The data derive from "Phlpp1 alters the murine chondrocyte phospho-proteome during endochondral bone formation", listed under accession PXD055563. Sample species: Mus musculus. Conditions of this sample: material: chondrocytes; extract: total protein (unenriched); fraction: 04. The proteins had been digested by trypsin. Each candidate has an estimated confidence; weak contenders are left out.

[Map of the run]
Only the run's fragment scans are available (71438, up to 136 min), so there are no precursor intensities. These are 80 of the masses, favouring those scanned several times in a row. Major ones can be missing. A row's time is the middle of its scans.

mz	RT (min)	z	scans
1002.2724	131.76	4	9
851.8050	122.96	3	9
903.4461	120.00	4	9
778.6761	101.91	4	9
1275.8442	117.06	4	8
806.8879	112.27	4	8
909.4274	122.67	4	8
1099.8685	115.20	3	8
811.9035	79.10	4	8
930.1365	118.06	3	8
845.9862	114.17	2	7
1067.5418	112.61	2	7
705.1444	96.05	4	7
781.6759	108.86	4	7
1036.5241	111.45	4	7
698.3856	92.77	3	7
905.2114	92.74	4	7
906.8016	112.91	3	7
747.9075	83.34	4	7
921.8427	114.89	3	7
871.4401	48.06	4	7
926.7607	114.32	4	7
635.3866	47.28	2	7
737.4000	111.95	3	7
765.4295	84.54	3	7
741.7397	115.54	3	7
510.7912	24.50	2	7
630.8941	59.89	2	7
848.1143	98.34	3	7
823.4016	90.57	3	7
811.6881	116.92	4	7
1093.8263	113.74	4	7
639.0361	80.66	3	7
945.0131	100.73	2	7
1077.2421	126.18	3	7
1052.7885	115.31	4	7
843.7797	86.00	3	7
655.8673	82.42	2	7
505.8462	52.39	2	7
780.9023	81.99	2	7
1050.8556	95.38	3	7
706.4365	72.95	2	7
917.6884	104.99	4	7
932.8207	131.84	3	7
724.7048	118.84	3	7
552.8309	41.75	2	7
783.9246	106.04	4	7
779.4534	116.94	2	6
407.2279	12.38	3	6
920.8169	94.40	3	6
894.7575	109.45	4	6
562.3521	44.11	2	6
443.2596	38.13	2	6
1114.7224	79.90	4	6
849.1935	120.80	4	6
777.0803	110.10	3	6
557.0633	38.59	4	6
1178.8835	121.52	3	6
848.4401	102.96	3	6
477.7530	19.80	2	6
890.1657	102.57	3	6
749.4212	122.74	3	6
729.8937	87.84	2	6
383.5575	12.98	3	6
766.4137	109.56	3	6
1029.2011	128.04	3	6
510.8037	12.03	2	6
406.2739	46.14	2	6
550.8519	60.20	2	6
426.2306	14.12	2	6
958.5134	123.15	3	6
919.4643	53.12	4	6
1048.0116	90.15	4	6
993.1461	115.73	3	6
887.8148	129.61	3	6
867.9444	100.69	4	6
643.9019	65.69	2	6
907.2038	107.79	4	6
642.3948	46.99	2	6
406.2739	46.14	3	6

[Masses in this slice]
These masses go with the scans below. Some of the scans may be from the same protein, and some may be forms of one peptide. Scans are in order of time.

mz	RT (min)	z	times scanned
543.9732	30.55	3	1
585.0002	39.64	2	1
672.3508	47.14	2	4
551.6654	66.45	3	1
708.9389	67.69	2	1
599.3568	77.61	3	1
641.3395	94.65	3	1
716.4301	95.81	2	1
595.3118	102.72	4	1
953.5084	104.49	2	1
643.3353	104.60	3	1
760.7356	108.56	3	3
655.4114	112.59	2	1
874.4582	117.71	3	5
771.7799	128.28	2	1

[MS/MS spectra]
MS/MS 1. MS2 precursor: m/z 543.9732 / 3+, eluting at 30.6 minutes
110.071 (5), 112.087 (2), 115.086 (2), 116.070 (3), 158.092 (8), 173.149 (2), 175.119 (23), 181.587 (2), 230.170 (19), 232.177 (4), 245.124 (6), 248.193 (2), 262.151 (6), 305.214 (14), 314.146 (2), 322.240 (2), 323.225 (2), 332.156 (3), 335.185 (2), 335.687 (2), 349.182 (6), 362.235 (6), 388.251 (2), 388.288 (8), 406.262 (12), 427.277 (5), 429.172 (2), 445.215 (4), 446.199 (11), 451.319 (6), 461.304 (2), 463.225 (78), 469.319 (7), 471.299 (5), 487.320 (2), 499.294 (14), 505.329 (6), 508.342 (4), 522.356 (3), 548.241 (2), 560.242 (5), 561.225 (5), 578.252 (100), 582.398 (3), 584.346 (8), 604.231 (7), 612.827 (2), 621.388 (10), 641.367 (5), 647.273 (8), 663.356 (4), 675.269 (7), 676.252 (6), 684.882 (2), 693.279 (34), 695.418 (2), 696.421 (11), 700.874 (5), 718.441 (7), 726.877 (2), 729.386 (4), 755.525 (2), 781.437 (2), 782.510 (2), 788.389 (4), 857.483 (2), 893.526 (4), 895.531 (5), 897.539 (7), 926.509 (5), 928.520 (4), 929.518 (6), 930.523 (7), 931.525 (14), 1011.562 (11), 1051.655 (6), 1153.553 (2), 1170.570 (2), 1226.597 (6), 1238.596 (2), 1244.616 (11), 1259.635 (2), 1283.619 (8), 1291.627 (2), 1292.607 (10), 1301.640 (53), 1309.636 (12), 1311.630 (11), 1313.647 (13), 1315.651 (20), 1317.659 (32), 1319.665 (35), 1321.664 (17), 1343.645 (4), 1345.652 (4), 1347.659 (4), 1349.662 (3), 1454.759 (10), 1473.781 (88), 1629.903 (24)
Matched peaks: 175.119 y1, 262.151 y2, 349.182 y3, 463.225 y4, 578.252 y5, 693.279 y6, 612.827 y8^2, 406.262 b1, 505.329 b2, 469.319 b3^2, 584.346 b5^2, 641.367 b6^2, 684.882 b7^2, 158.092 y1-NH3, 245.124 y2-NH3, 332.156 y3-NH3, 445.215 y4-H2O, 446.199 y4-NH3, 560.242 y5-H2O, 561.225 y5-NH3, 675.269 y6-H2O, 676.252 y6-NH3, 487.320 b2-H2O, 1629.903 precursor, 112.087 Imm-R-NH3, 305.214 intact tag
Candidate sequences:
- [TMTpro]-TVK[TMTpro]N[Deamidated]DNSSR, probability 99%
Source protein: Myosin-9 (Myh9, Q8VDD5) (or a close relative)

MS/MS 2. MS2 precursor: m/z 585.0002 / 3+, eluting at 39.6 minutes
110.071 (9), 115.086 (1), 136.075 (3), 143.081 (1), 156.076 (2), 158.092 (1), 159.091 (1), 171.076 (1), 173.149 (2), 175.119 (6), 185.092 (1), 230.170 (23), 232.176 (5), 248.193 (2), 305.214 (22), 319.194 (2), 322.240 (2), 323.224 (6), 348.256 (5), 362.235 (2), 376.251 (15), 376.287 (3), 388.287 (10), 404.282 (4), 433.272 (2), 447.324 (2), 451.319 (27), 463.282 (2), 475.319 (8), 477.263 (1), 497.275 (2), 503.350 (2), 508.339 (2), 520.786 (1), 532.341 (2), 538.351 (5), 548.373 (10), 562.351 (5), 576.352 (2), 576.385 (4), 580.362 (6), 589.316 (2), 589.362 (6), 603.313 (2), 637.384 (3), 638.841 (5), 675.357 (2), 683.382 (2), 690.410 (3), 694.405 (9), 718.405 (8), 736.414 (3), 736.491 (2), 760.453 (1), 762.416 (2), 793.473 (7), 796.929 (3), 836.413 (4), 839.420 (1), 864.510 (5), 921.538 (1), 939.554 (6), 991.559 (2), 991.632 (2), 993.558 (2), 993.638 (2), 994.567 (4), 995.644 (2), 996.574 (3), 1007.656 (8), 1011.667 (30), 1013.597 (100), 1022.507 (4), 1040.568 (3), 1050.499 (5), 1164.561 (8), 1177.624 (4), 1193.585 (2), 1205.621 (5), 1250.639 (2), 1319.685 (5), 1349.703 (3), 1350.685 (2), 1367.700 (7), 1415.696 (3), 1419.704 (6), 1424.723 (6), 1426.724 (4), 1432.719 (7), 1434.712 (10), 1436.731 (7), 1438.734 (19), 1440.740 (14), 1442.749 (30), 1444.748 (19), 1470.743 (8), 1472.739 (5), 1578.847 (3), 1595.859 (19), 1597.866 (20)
Matched peaks: no ion series assigned
Candidate sequences: no reliable match

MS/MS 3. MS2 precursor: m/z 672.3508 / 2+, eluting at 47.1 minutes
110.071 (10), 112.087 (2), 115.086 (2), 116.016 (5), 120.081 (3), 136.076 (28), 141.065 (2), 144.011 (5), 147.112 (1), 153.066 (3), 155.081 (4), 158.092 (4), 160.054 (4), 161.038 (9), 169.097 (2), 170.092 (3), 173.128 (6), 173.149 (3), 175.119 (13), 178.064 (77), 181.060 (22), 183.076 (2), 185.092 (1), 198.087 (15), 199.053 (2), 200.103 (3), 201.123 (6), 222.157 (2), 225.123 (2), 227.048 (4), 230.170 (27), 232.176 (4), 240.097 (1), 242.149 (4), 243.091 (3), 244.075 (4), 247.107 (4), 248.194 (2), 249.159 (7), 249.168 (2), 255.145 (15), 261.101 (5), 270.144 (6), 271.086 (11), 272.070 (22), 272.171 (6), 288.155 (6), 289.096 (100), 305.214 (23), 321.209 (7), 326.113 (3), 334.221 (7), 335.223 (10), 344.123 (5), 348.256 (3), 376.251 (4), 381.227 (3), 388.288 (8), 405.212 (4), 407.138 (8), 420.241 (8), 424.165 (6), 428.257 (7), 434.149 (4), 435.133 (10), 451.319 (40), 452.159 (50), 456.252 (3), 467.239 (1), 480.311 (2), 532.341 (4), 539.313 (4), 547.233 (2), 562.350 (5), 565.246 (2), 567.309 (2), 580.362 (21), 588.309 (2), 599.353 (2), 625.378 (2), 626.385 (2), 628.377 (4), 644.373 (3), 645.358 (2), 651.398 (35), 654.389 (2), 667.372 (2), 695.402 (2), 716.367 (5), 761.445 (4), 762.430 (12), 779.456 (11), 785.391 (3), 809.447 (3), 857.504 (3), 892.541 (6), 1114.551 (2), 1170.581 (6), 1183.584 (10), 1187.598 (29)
Matched peaks: 451.319 y1, 580.362 y2, 651.398 y3, 779.456 y4, 892.541 y5, 289.096 b2, 452.159 b3, 565.246 b4, 562.350 y2-H2O, 761.445 y4-H2O, 762.430 y4-NH3, 381.227 y4-H2O^2, 271.086 b2-H2O, 272.070 b2-NH3, 434.149 b3-H2O, 435.133 b3-NH3, 547.233 b4-H2O, 261.101 a2, 424.165 a3, 200.103 internal-QA, 242.149 internal-LQ, 405.212 internal-QYL, 136.076 Imm-Y, 305.214 intact tag
Candidate sequences:
- C[Carbamidomethyl]QYLQAEK[TMTpro], probability 99%
Source protein: Myosin-9 (Myh9, Q8VDD5)

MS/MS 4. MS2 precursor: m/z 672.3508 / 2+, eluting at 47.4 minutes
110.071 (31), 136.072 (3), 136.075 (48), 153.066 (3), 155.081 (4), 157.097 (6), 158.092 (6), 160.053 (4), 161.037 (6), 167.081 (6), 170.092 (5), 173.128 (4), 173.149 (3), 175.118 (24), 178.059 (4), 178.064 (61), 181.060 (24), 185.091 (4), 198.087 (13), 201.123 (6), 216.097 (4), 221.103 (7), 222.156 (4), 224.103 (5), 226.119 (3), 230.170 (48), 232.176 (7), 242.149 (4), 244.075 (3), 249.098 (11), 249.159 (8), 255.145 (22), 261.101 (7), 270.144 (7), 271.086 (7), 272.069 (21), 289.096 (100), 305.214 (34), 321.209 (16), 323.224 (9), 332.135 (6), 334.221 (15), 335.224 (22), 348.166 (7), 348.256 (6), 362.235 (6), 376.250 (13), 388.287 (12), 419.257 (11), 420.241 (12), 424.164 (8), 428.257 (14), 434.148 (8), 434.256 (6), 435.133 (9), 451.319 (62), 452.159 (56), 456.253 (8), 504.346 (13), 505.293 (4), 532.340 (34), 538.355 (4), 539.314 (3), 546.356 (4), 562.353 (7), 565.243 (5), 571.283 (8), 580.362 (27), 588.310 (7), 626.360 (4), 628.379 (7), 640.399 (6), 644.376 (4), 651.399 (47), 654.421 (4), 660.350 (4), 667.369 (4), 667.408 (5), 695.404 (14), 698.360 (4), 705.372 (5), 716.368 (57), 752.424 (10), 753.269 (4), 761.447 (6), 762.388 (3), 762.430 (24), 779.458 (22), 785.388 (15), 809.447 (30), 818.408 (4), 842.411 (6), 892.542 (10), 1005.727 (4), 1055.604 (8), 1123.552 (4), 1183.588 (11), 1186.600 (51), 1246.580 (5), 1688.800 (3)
The same precursor as scan 3 and at about the same time. The peaks in common include scan 3's b2, b3, b4, y1, y2, y3, y4 and y5.
Matched peaks: 451.319 y1, 580.362 y2, 651.399 y3, 779.458 y4, 892.542 y5, 1055.604 y6, 289.096 b2, 452.159 b3, 565.243 b4, 562.353 y2-H2O, 761.447 y4-H2O, 762.430 y4-NH3, 271.086 b2-H2O, 272.069 b2-NH3, 434.148 b3-H2O, 435.133 b3-NH3, 261.101 a2, 424.164 a3, 136.075 Imm-Y, 305.214 intact tag
Candidate sequences:
- C[Carbamidomethyl]QYLQAEK[TMTpro], probability 99%
Source protein: Myosin-9 (Myh9, Q8VDD5)

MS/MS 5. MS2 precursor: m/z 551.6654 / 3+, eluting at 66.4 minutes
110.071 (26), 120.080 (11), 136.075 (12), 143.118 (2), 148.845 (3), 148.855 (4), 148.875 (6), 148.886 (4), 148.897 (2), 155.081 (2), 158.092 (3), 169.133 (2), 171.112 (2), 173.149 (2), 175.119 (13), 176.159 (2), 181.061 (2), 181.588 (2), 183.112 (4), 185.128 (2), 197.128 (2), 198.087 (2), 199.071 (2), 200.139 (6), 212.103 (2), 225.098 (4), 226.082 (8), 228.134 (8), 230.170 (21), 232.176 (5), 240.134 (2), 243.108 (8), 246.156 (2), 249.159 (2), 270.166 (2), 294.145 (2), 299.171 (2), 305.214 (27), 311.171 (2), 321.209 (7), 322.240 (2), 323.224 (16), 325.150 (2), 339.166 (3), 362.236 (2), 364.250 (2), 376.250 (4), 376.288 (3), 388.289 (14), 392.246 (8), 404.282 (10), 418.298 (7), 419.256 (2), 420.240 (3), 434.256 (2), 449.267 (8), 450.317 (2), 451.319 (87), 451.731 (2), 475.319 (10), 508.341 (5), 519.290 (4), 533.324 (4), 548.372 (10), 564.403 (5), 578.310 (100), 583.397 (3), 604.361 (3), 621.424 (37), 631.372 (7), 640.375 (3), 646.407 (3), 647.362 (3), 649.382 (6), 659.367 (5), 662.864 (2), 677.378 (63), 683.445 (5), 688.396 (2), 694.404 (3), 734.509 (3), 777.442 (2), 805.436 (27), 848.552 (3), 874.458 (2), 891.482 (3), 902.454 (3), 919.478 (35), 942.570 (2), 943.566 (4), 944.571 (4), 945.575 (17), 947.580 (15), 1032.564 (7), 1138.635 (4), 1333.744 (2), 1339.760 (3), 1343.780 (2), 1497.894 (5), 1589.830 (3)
Matched peaks: 451.319 y1, 621.424 y3, 734.509 y4, 848.552 y5, 631.372 y9^2, 392.246 b1, 449.267 b2, 578.310 b3, 677.378 b4, 805.436 b5, 919.478 b6, 1032.564 b7, 659.367 b4-H2O, 902.454 b6-NH3, 364.250 a1, 649.382 a4, 777.442 a5, 891.482 a6, 143.118 internal-AV-CO, 171.112 internal-AV, 185.128 internal-LA, 200.139 internal-VQ-CO, 228.134 internal-VQ, 243.108 internal-QN, 299.171 internal-NLA, 305.214 intact tag
Candidate sequences:
- [TMTpro]-SGEVQNLAVK[TMTpro], probability 99%
Source protein: Cullin-associated NEDD8-dissociated protein 2 (Cand2, Q6ZQ73)

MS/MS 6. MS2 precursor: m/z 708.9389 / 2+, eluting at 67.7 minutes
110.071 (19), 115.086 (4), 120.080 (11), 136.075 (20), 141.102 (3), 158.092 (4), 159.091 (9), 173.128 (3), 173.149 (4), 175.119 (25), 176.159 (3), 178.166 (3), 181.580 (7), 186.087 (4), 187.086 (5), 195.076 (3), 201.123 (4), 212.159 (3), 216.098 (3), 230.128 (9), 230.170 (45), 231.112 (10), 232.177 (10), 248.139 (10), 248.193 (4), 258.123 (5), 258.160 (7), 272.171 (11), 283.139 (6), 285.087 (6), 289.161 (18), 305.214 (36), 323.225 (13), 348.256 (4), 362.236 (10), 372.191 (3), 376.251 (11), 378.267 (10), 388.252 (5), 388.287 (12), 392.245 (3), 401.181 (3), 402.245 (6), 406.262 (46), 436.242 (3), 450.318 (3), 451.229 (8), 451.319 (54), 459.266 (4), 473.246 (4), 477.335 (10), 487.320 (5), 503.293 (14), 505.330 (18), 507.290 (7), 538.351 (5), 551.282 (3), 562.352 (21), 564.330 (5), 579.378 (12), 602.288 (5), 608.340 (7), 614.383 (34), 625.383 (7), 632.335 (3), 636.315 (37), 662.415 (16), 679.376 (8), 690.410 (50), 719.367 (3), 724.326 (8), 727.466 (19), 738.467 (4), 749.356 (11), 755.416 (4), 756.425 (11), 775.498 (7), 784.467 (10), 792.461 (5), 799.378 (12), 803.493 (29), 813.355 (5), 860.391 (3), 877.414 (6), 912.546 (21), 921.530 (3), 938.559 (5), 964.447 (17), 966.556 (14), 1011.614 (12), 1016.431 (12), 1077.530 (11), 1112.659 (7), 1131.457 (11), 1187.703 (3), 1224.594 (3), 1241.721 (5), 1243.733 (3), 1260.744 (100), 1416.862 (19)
Matched peaks: 451.319 y1, 614.383 y2, 727.466 y3, 912.546 y5, 1011.614 y6, 406.262 b1, 505.330 b2, 562.352 b3, 690.410 b4, 803.493 b5, 966.556 b6, 487.320 b2-H2O, 378.267 a1, 477.335 a2, 662.415 a4, 775.498 a5, 938.559 a6, 1416.862 precursor, 136.075 Imm-Y, 305.214 intact tag
Candidate sequences:
- [TMTpro]-TVGQLYK[TMTpro], probability 99%
Source protein: Myosin-9 (Myh9, Q8VDD5) (or a close relative)

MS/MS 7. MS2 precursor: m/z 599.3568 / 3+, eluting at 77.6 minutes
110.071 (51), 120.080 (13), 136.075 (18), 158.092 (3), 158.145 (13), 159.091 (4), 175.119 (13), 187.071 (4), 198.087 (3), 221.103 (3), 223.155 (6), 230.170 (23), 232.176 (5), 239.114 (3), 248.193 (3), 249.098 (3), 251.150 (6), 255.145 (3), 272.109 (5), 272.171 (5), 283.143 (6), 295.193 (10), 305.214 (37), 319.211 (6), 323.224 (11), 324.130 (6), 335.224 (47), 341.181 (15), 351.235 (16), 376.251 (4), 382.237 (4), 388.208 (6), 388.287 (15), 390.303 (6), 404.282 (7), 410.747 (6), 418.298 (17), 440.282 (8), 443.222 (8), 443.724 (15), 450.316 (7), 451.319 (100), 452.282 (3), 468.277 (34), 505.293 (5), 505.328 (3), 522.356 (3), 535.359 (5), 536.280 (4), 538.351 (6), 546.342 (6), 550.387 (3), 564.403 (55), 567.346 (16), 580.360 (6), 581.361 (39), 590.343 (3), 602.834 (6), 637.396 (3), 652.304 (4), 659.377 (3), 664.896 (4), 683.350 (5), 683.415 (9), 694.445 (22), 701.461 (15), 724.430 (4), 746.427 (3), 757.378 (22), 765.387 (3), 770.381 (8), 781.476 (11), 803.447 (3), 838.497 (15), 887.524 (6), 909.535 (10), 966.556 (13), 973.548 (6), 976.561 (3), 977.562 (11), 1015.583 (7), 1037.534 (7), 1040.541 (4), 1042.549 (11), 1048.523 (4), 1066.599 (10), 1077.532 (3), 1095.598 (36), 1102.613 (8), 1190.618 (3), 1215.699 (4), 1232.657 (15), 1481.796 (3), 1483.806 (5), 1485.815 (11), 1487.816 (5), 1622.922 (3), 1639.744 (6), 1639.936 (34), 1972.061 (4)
Matched peaks: 451.319 y1, 564.403 y2, 701.461 y3, 351.235 y3^2, 887.524 y5, 1015.583 y7, 1102.613 y8, 1215.699 y9, 664.896 y10^2, 468.277 b1, 581.361 b2, 694.445 b3, 781.476 b4, 838.497 b5, 909.535 b6, 966.556 b7, 1095.598 b8, 1232.657 b9, 440.282 a1, 187.071 internal-GE, 223.155 internal-HL-CO, 251.150 internal-HL, 324.130 internal-GEH, 110.071 Imm-H, 136.075 Imm-Y, 305.214 intact tag
Candidate sequences:
- [TMTpro]-YLLSGAGEHLK[TMTpro], probability 99%
Source protein: Myosin-9 (Myh9, Q8VDD5)

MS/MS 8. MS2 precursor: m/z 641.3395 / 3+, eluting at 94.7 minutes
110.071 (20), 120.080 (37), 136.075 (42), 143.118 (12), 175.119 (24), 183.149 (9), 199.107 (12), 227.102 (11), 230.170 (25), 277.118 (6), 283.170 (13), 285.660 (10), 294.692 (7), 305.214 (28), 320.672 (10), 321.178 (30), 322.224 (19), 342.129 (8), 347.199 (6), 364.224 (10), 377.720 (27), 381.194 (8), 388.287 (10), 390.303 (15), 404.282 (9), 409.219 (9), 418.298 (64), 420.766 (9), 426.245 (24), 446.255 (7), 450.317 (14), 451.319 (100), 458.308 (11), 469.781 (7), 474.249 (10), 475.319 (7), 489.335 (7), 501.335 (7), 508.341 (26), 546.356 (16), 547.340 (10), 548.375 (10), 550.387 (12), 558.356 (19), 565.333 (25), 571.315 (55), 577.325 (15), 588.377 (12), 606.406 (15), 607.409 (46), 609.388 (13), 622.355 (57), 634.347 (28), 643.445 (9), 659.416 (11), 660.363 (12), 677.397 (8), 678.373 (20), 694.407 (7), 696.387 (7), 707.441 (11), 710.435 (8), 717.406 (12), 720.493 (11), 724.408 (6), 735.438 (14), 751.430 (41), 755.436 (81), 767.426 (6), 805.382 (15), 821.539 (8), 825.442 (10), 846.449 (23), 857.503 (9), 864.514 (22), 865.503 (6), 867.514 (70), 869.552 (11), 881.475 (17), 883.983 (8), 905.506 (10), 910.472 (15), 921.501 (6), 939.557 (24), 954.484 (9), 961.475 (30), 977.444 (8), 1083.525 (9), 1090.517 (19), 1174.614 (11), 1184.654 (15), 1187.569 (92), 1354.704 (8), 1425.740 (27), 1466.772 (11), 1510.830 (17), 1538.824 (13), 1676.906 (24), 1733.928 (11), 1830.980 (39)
Matched peaks: 175.119 y1, 458.308 y4, 717.406 y6, 846.449 y7, 961.475 y8, 1090.517 y9, 1187.569 y10, 418.298 b1, 565.333 b2, 622.355 b3, 735.438 b4, 501.335 b2-CH4SO, 558.356 b3-CH4SO, 390.303 a1, 707.441 a4, 342.129 internal-PED, 305.214 intact tag
Candidate sequences:
- [TMTpro]-IM[Oxidation]GIPEDEQMGLLR, probability 99%
Source protein: Myosin-9 (Myh9, Q8VDD5)
Likely also present: [TMTpro]-EIFGLYGQTTGK[TMTpro], charge 3, m/z 641.37; its peaks: 451.319 y1, 508.341 y2, 547.340 b2, 609.388 y3, 694.407 b3, 710.435 y4, 751.430 b4, 864.514 b5

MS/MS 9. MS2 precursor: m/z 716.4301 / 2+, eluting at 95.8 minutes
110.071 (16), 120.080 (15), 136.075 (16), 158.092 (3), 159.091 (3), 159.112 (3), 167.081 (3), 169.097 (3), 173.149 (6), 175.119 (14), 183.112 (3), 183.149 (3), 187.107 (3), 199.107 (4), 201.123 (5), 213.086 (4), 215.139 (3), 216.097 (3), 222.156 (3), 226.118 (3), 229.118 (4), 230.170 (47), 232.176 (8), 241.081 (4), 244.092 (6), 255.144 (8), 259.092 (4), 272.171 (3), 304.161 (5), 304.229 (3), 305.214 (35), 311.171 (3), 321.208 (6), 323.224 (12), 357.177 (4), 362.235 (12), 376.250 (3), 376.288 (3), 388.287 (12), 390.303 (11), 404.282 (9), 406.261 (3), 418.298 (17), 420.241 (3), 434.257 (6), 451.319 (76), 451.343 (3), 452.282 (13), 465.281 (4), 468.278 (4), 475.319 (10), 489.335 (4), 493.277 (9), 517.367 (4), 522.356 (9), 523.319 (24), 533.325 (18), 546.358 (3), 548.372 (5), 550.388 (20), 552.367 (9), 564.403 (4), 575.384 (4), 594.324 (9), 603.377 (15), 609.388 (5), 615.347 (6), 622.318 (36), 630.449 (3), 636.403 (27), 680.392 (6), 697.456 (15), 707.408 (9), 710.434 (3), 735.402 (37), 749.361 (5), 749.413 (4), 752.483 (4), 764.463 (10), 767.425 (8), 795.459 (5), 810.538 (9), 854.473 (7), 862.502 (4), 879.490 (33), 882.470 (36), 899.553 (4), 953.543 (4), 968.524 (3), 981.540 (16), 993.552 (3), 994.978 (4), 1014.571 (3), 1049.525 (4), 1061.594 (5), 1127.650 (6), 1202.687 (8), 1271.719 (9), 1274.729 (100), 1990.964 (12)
Matched peaks: 451.319 y1, 550.388 y2, 697.456 y3, 810.538 y4, 362.235 b1, 493.277 b2, 622.318 b3, 735.402 b4, 882.470 b5, 981.540 b6, 465.281 a2, 594.324 a3, 707.408 a4, 854.473 a5, 953.543 a6, 120.080 Imm-F, 305.214 intact tag
Candidate sequences:
- [TMTpro]-GMELFVK[TMTpro], probability 99%
Source protein: Aminoacylase-1 (Acy1, Q99JW2)
Likely also present: [TMTpro]-LDFSITK[TMTpro], charge 2, m/z 716.44; its peaks: 533.325 b2, 552.367 y2, 680.392 b3, 752.483 y4, 767.425 b4, 899.553 y5, 1014.571 y6

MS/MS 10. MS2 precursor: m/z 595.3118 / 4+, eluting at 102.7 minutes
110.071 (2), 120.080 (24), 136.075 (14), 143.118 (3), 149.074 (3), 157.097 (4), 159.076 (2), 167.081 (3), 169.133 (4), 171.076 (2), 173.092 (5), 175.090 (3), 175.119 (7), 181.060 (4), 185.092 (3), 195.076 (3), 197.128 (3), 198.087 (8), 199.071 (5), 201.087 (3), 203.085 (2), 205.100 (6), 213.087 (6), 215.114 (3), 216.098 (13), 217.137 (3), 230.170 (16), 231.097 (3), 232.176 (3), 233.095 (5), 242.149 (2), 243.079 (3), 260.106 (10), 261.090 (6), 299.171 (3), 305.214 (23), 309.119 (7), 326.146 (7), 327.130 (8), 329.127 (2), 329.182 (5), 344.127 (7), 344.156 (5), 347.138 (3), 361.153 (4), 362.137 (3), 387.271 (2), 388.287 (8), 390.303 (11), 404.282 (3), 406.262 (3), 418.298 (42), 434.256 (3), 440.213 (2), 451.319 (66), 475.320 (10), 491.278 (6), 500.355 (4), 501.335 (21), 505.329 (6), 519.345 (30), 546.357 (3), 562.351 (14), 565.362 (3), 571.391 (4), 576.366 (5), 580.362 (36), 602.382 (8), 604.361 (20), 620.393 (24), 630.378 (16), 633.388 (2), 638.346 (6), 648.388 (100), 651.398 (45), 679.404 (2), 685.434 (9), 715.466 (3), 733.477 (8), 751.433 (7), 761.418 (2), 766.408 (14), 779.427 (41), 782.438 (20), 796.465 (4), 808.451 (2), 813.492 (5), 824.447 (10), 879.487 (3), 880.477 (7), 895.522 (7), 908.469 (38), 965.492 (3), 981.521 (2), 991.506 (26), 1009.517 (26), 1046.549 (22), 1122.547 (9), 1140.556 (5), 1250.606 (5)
Matched peaks: 451.319 y1, 580.362 y2, 651.398 y3, 782.438 y4, 895.522 y5, 418.298 b1, 519.345 b2, 648.388 b3, 779.427 b4, 908.469 b5, 1009.517 b6, 1140.556 b7, 562.351 y2-H2O, 633.388 y3-H2O, 501.335 b2-H2O, 630.378 b3-H2O, 761.418 b4-H2O, 991.506 b6-H2O, 1122.547 b7-H2O, 1250.606 b8-H2O, 390.303 a1, 620.393 a3, 751.433 a4, 880.477 a5, 981.521 a6, 173.092 internal-AE-CO, 175.090 internal-MA-CO, 198.087 internal-QS-H2O, 201.087 internal-AE, 203.085 internal-MA, 205.100 internal-TM-CO, 213.087 internal-TE-H2O, 216.098 internal-QS, 231.097 internal-TE, 233.095 internal-TM, 242.149 internal-QL, 243.079 internal-EM-H2O, 260.106 internal-MQ, 261.090 internal-EM, 326.146 internal-QSQ-H2O, 329.127 internal-MQS-H2O, 329.182 internal-SQL, 344.127 internal-TEM-H2O, 344.156 internal-QSQ, 347.138 internal-MQS, 361.153 internal-TMQ, 362.137 internal-TEM, 305.214 intact tag
Candidate sequences:
- [TMTpro]-LTEMETMQSQLMAEK[TMTpro], probability 99%
Source protein: Myosin-9 (Myh9, Q8VDD5)
Likely also present: [TMTpro]-EGFQLLLNNK[TMTpro], charge 3, m/z 595.36; its peaks: 491.278 b2, 565.362 y2, 638.346 b3, 679.404 y3, 766.408 b4, 879.487 b5

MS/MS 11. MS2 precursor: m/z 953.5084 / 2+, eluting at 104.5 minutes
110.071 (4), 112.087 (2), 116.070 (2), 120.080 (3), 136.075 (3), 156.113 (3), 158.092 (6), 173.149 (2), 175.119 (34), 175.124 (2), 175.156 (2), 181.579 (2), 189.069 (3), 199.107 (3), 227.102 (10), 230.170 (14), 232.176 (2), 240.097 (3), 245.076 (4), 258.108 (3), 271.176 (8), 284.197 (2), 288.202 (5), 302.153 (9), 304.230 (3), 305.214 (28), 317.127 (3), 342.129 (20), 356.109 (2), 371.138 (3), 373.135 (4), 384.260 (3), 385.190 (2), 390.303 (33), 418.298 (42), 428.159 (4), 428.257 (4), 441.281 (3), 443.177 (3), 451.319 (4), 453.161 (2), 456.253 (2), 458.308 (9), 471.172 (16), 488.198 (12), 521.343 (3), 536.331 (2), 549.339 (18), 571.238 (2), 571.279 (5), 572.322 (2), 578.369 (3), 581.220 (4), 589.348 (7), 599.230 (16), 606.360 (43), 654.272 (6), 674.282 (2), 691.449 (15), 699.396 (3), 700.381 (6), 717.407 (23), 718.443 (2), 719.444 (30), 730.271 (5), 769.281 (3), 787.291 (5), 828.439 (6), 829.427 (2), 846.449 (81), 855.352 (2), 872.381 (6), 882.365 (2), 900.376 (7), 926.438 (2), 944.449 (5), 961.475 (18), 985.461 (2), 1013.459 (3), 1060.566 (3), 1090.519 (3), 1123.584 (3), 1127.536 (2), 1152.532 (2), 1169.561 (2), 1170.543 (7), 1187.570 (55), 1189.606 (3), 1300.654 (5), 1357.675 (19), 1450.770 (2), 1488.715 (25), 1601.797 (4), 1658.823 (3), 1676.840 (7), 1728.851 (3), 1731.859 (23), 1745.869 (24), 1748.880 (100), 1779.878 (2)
Compared with scan 8, the neutral mass is about 15.99 Da lighter. Recurring here: scan 8's b1, y1, y4, y6, y7, y8, y9 and y10. Moved by the same mass: scan 8's b2 to 549.339, b3 to 606.360, b4 to 719.444.
Matched peaks: 175.119 y1, 288.202 y2, 458.308 y4, 589.348 y5, 717.407 y6, 846.449 y7, 961.475 y8, 1090.519 y9, 1187.570 y10, 1300.654 y11, 1357.675 y12, 1488.715 y13, 418.298 b1, 549.339 b2, 606.360 b3, 719.444 b4, 1060.566 b7, 1189.606 b8, 158.092 y1-NH3, 271.176 y2-NH3, 384.260 y3-NH3, 441.281 y4-NH3, 572.322 y5-NH3, 700.381 y6-NH3, 828.439 y7-H2O, 829.427 y7-NH3, 944.449 y8-NH3, 1169.561 y10-H2O, 1170.543 y10-NH3, 1601.797 b12-NH3, 390.303 a1, 521.343 a2, 578.369 a3, 691.449 a4, 189.069 internal-MG, 199.107 internal-PE-CO, 227.102 internal-PE, 240.097 internal-EQ-H2O, 245.076 internal-ED, 258.108 internal-EQ, 284.197 internal-GLL, 302.153 internal-MGI, 317.127 internal-QMG, 342.129 internal-PED, 373.135 internal-DEQ, 471.172 internal-PEDE, 599.230 internal-PEDEQ, 730.271 internal-PEDEQM, 112.087 Imm-R-NH3, 305.214 intact tag
Candidate sequences:
- [TMTpro]-IMGIPEDEQMGLLR, probability 99%
Source protein: Myosin-9 (Myh9, Q8VDD5)

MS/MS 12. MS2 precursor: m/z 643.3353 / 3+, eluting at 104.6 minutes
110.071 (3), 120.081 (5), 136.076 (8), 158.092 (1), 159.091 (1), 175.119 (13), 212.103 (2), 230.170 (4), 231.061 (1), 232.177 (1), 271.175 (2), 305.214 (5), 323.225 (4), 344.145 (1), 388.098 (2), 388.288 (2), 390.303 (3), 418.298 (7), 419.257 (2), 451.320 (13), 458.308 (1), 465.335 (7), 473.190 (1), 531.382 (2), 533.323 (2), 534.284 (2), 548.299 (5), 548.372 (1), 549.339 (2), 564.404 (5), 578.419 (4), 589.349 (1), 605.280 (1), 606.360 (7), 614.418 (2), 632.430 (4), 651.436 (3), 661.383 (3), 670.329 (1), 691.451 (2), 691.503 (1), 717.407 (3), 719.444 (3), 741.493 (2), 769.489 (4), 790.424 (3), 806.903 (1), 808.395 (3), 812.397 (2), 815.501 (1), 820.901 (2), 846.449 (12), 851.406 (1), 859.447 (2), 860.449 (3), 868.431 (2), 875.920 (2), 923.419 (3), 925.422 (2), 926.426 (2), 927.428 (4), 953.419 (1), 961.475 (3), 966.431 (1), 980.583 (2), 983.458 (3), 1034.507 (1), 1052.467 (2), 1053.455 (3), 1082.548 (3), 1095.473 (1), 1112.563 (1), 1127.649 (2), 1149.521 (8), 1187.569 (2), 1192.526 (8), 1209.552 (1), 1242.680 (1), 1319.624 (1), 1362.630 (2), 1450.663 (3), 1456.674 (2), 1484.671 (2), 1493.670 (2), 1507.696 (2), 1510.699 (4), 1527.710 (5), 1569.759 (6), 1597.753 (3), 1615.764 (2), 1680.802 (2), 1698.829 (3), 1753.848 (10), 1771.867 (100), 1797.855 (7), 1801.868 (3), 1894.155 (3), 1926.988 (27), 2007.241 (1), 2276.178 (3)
Compared with scan 11, the neutral mass is about 21.98 Da heavier. Recurring here: scan 11's b3, b4, y1, y4, y5, y6, y7 and y8. Moved by the same mass: scan 11's b7 to 1082.548, y10 to 1209.552, y13 to 1510.699.
Matched peaks: 175.119 y1, 458.308 y4, 589.349 y5, 717.407 y6, 846.449 y7, 961.475 y8, 1209.552 y10, 605.280 y10^2, 1510.699 y13, 418.298 b1, 549.339 b2, 606.360 b3, 719.444 b4, 1082.548 b7, 1527.710 b11, 158.092 y1-NH3, 271.175 y2-NH3, 1095.473 y9-NH3, 1192.526 y10-NH3, 1362.630 y12-NH3, 1493.670 y13-NH3, 390.303 a1, 691.451 a4, 305.214 intact tag
Candidate sequences:
- [TMTpro]-IMGIPEDEQMGLLR plus a sodium ion in place of a proton (+21.982 Da), site not determined, probability 90%
Source protein: Myosin-9 (Myh9, Q8VDD5)

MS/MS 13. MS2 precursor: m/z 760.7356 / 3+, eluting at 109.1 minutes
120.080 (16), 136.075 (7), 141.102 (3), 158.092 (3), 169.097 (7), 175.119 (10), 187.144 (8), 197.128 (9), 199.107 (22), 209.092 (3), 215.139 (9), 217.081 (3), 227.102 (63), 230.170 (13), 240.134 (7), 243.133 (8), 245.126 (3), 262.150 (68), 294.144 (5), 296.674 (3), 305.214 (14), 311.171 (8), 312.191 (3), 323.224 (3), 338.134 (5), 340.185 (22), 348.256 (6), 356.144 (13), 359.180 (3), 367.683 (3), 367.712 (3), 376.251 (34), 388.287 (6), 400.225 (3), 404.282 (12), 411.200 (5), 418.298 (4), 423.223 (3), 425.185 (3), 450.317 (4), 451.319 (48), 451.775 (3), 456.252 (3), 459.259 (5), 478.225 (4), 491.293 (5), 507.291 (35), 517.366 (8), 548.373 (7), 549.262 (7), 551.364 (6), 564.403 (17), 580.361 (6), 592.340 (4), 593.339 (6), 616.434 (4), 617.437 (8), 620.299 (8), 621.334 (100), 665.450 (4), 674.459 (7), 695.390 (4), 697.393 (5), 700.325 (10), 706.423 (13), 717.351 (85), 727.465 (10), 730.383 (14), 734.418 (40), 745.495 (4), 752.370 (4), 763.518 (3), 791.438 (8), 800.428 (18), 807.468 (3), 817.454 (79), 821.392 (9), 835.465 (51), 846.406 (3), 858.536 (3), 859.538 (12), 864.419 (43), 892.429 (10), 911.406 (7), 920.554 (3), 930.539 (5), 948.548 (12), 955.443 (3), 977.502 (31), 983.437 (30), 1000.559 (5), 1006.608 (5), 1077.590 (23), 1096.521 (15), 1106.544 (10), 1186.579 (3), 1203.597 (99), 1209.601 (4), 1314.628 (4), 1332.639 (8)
Matched peaks: 175.119 y1, 262.150 y2, 478.225 y4, 549.262 y5, 620.299 y6, 717.351 y7, 359.180 y7^2, 864.419 y8, 977.502 y9, 1106.544 y10, 1203.597 y11, 1332.639 y12, 376.251 b1, 507.291 b2, 621.334 b3, 734.418 b4, 835.465 b5, 948.548 b6, 1077.590 b7, 158.092 y1-NH3, 245.126 y2-NH3, 700.325 y7-NH3, 846.406 y8-H2O, 1186.579 y11-NH3, 1314.628 y12-H2O, 817.454 b5-H2O, 930.539 b6-H2O, 348.256 a1, 593.339 a3, 706.423 a4, 807.468 a5, 920.554 a6, 141.102 internal-PA-CO, 169.097 internal-PA, 187.144 internal-LT-CO, 197.128 internal-LT-H2O, 199.107 internal-EP-CO, 209.092 internal-EP-H2O, 215.139 internal-LT, 217.081 internal-TD, 227.102 internal-EP, 240.134 internal-PAA, 243.133 internal-LE, 338.134 internal-EPE-H2O, 340.185 internal-LEP, 356.144 internal-EPE, 120.080 Imm-F, 305.214 intact tag
Candidate sequences:
- [TMTpro]-AMNLTLEPEIFPAATDSR, probability 99%
Source protein: Aminoacylase-1 (Acy1, Q99JW2)
Likely also present: [TMTpro]-WTC[Carbamidomethyl]C[Carbamidomethyl]ALLAGSEYLK[TMTpro], charge 3, m/z 760.74; its peaks: 451.319 y1, 564.403 y2, 592.340 b2, 727.465 y3, 752.370 b3, 983.437 b5, 1000.559 y6, 1096.521 b6, 1209.601 b7

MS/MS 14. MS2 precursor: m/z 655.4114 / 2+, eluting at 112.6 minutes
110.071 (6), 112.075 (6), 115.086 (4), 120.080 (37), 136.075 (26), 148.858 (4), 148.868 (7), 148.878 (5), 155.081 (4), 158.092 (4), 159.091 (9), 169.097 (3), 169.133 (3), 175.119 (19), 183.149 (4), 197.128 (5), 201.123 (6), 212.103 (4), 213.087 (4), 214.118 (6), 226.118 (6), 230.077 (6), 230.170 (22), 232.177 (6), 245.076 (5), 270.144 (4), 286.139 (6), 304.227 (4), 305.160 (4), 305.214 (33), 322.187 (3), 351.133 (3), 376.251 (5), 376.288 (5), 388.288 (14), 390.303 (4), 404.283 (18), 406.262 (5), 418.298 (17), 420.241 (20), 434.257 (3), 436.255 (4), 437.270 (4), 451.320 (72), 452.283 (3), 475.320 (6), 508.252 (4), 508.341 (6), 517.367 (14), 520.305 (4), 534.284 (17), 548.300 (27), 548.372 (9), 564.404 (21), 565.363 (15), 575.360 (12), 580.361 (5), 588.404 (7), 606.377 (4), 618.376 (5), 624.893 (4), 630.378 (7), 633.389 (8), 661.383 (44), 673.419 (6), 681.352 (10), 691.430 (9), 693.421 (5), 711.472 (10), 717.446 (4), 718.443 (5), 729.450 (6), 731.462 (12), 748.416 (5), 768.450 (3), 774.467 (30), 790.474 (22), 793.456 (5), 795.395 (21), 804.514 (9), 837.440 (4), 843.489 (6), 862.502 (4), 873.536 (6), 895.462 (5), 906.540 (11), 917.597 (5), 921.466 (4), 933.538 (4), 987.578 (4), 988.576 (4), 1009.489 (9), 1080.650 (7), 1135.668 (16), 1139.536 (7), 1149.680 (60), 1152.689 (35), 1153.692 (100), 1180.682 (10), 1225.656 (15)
Matched peaks: 175.119 y1, 322.187 y2, 793.456 y7, 906.540 y8, 404.283 b1, 517.367 b2, 691.430 b4, 804.514 b5, 917.597 b6, 158.092 y1-NH3, 305.160 y2-NH3, 673.419 b4-H2O, 376.288 a1, 120.080 Imm-F, 305.214 intact tag
Candidate sequences:
- [TMTpro]-VISSILAFR, probability 90%
Source protein: Aminoacylase-1 (Acy1, Q99JW2)
Likely also present: [TMTpro]-DNFNVDEIFLK[TMTpro], charge 3, m/z 654.70; its peaks: 451.320 y1, 534.284 b2, 564.404 y2, 681.352 b3, 711.472 y3, 795.395 b4, 1009.489 b6

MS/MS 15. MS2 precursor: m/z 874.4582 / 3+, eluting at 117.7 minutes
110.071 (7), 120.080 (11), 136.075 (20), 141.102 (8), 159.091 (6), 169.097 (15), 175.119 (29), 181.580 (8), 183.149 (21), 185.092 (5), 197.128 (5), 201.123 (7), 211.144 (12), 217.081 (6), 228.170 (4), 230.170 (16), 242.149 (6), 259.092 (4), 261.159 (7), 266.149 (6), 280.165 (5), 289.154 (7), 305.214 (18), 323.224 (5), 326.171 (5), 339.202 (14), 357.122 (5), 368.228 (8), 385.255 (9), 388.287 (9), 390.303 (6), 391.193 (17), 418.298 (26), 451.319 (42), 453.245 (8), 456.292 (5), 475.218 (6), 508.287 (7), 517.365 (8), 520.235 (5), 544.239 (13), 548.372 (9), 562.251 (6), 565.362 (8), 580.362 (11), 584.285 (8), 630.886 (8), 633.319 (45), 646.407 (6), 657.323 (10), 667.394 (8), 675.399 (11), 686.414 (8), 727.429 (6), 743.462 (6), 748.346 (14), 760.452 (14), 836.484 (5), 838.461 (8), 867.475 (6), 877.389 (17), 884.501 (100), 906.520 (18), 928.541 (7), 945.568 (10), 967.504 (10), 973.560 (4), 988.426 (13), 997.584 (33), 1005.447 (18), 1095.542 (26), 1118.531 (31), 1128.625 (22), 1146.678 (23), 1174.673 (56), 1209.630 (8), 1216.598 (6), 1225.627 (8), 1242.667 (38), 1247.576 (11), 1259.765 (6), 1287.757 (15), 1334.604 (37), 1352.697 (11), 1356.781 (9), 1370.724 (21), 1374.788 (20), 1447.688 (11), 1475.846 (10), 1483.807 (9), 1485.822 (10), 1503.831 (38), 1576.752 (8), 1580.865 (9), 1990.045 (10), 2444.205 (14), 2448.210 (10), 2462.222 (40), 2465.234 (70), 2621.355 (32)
Matched peaks: 175.119 y1, 391.193 y3, 520.235 y4, 633.319 y5, 748.346 y6, 877.389 y7, 1005.447 y8, 1118.531 y9, 1247.576 y10, 1334.604 y11, 1447.688 y12, 418.298 b1, 945.568 b5, 1174.673 b7, 1287.757 b8, 1374.788 b9, 1503.831 b10, 988.426 y8-NH3, 686.414 b3-NH3, 928.541 b5-NH3, 1356.781 b9-H2O, 1485.822 b10-H2O, 390.303 a1, 1146.678 a7, 1259.765 a8, 1475.846 a10, 2621.355 precursor, 305.214 intact tag
Candidate sequences:
- [TMTpro]-IRELETQISELQEDLESER, probability 99%
Source protein: Myosin-9 (Myh9, Q8VDD5)
Likely also present: [TMTpro]-LQEYEEIIQSTEEFEK[TMTpro], charge 3, m/z 875.13; its peaks: 451.319 y1, 580.362 y2, 675.399 b3, 727.429 y3, 838.461 b4, 967.504 b5, 1209.630 b7

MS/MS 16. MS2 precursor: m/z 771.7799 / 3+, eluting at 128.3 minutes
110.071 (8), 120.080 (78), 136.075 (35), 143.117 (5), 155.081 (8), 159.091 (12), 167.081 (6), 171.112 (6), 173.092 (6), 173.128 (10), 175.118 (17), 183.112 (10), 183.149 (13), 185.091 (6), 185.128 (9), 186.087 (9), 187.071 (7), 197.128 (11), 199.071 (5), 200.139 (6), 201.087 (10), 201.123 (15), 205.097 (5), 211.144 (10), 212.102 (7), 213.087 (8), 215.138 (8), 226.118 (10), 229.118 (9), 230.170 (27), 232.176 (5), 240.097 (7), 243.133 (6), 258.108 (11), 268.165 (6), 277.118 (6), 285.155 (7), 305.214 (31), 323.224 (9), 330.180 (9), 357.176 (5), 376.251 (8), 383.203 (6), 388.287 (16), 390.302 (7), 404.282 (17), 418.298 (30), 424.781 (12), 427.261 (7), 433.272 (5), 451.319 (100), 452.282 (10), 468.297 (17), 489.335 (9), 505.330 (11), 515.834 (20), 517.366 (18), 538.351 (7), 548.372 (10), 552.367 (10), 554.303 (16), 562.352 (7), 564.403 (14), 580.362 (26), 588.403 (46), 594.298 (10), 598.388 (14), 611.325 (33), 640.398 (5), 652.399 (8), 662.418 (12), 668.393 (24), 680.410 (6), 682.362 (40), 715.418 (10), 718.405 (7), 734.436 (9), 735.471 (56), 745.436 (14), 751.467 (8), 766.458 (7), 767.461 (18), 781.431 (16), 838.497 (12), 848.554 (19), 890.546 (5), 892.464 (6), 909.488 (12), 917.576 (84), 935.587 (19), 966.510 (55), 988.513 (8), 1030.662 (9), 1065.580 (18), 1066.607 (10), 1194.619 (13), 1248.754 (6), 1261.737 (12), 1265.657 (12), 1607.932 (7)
Matched peaks: 175.118 y1, 554.303 y5, 611.325 y6, 682.362 y7, 781.431 y8, 909.488 y9, 966.510 y10, 1065.580 y11, 1194.619 y12, 1265.657 y13, 404.282 b1, 517.366 b2, 588.403 b3, 735.471 b4, 848.554 b5, 935.587 b6, 1248.754 b9, 383.203 y3-NH3, 594.298 y6-NH3, 892.464 y9-NH3, 917.576 b6-H2O, 1030.662 b7-H2O, 143.117 internal-VA-CO, 155.081 internal-GP, 171.112 internal-VA, 173.092 internal-AE-CO, 173.128 internal-LS-CO, 183.112 internal-LS-H2O, 185.128 internal-LA, 186.087 internal-GQ, 201.087 internal-AE, 201.123 internal-LS, 212.102 internal-GPG, 226.118 internal-PQ, 229.118 internal-EV, 285.155 internal-VGQ, 357.176 internal-AEVG, 120.080 Imm-F, 305.214 intact tag
Candidate sequences:
- [TMTpro]-VLAFLSLAEVGQVAGPGPQR, probability 99%
Source protein: Cullin-associated NEDD8-dissociated protein 2 (Cand2, Q6ZQ73)

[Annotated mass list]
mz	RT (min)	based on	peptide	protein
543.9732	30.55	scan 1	[TMTpro]-TVK[TMTpro]N[Deamidated]DNSSR	Myh9 (or a close relative)
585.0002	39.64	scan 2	unknown	-
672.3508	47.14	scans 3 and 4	C[Carbamidomethyl]QYLQAEK[TMTpro]	Myh9
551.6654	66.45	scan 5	[TMTpro]-SGEVQNLAVK[TMTpro]	Cand2
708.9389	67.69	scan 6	[TMTpro]-TVGQLYK[TMTpro]	Myh9 (or a close relative)
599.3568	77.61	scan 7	[TMTpro]-YLLSGAGEHLK[TMTpro]	Myh9
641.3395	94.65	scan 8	[TMTpro]-IM[Oxidation]GIPEDEQMGLLR	Myh9
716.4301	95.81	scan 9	[TMTpro]-GMELFVK[TMTpro]	Acy1
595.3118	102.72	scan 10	[TMTpro]-LTEMETMQSQLMAEK[TMTpro]	Myh9
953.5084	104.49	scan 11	[TMTpro]-IMGIPEDEQMGLLR	Myh9
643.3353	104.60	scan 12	[TMTpro]-IMGIPEDEQMGLLR and a sodium ion in place of a proton (+21.982 Da), position not fixed by the fragments	Myh9
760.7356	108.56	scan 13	[TMTpro]-AMNLTLEPEIFPAATDSR	Acy1
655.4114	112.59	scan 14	[TMTpro]-VISSILAFR	Acy1
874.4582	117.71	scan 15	[TMTpro]-IRELETQISELQEDLESER	Myh9
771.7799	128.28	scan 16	[TMTpro]-VLAFLSLAEVGQVAGPGPQR	Cand2

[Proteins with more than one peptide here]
- Scans 1, 3, 4, 6, 7, 8, 10, 11, 12 and 15: 7 peptides of Myosin-9 (Myh9, Q8VDD5). These scans cover residues 226-234, 279-289, 328-341, 645-651, 868-882, 931-938 and 1106-1124 of its 1960 residues. 2 of the peptides could also come from a close relative.
- Scans 5 and 16: 2 peptides of Cullin-associated NEDD8-dissociated protein 2 (Cand2, Q6ZQ73). These scans cover residues 61-70 and 840-859 of its 1235 residues.
- Scans 9, 13 and 14: 3 peptides of Aminoacylase-1 (Acy1, Q99JW2). These scans cover residues 154-160, 222-230 and 333-350 of its 408 residues.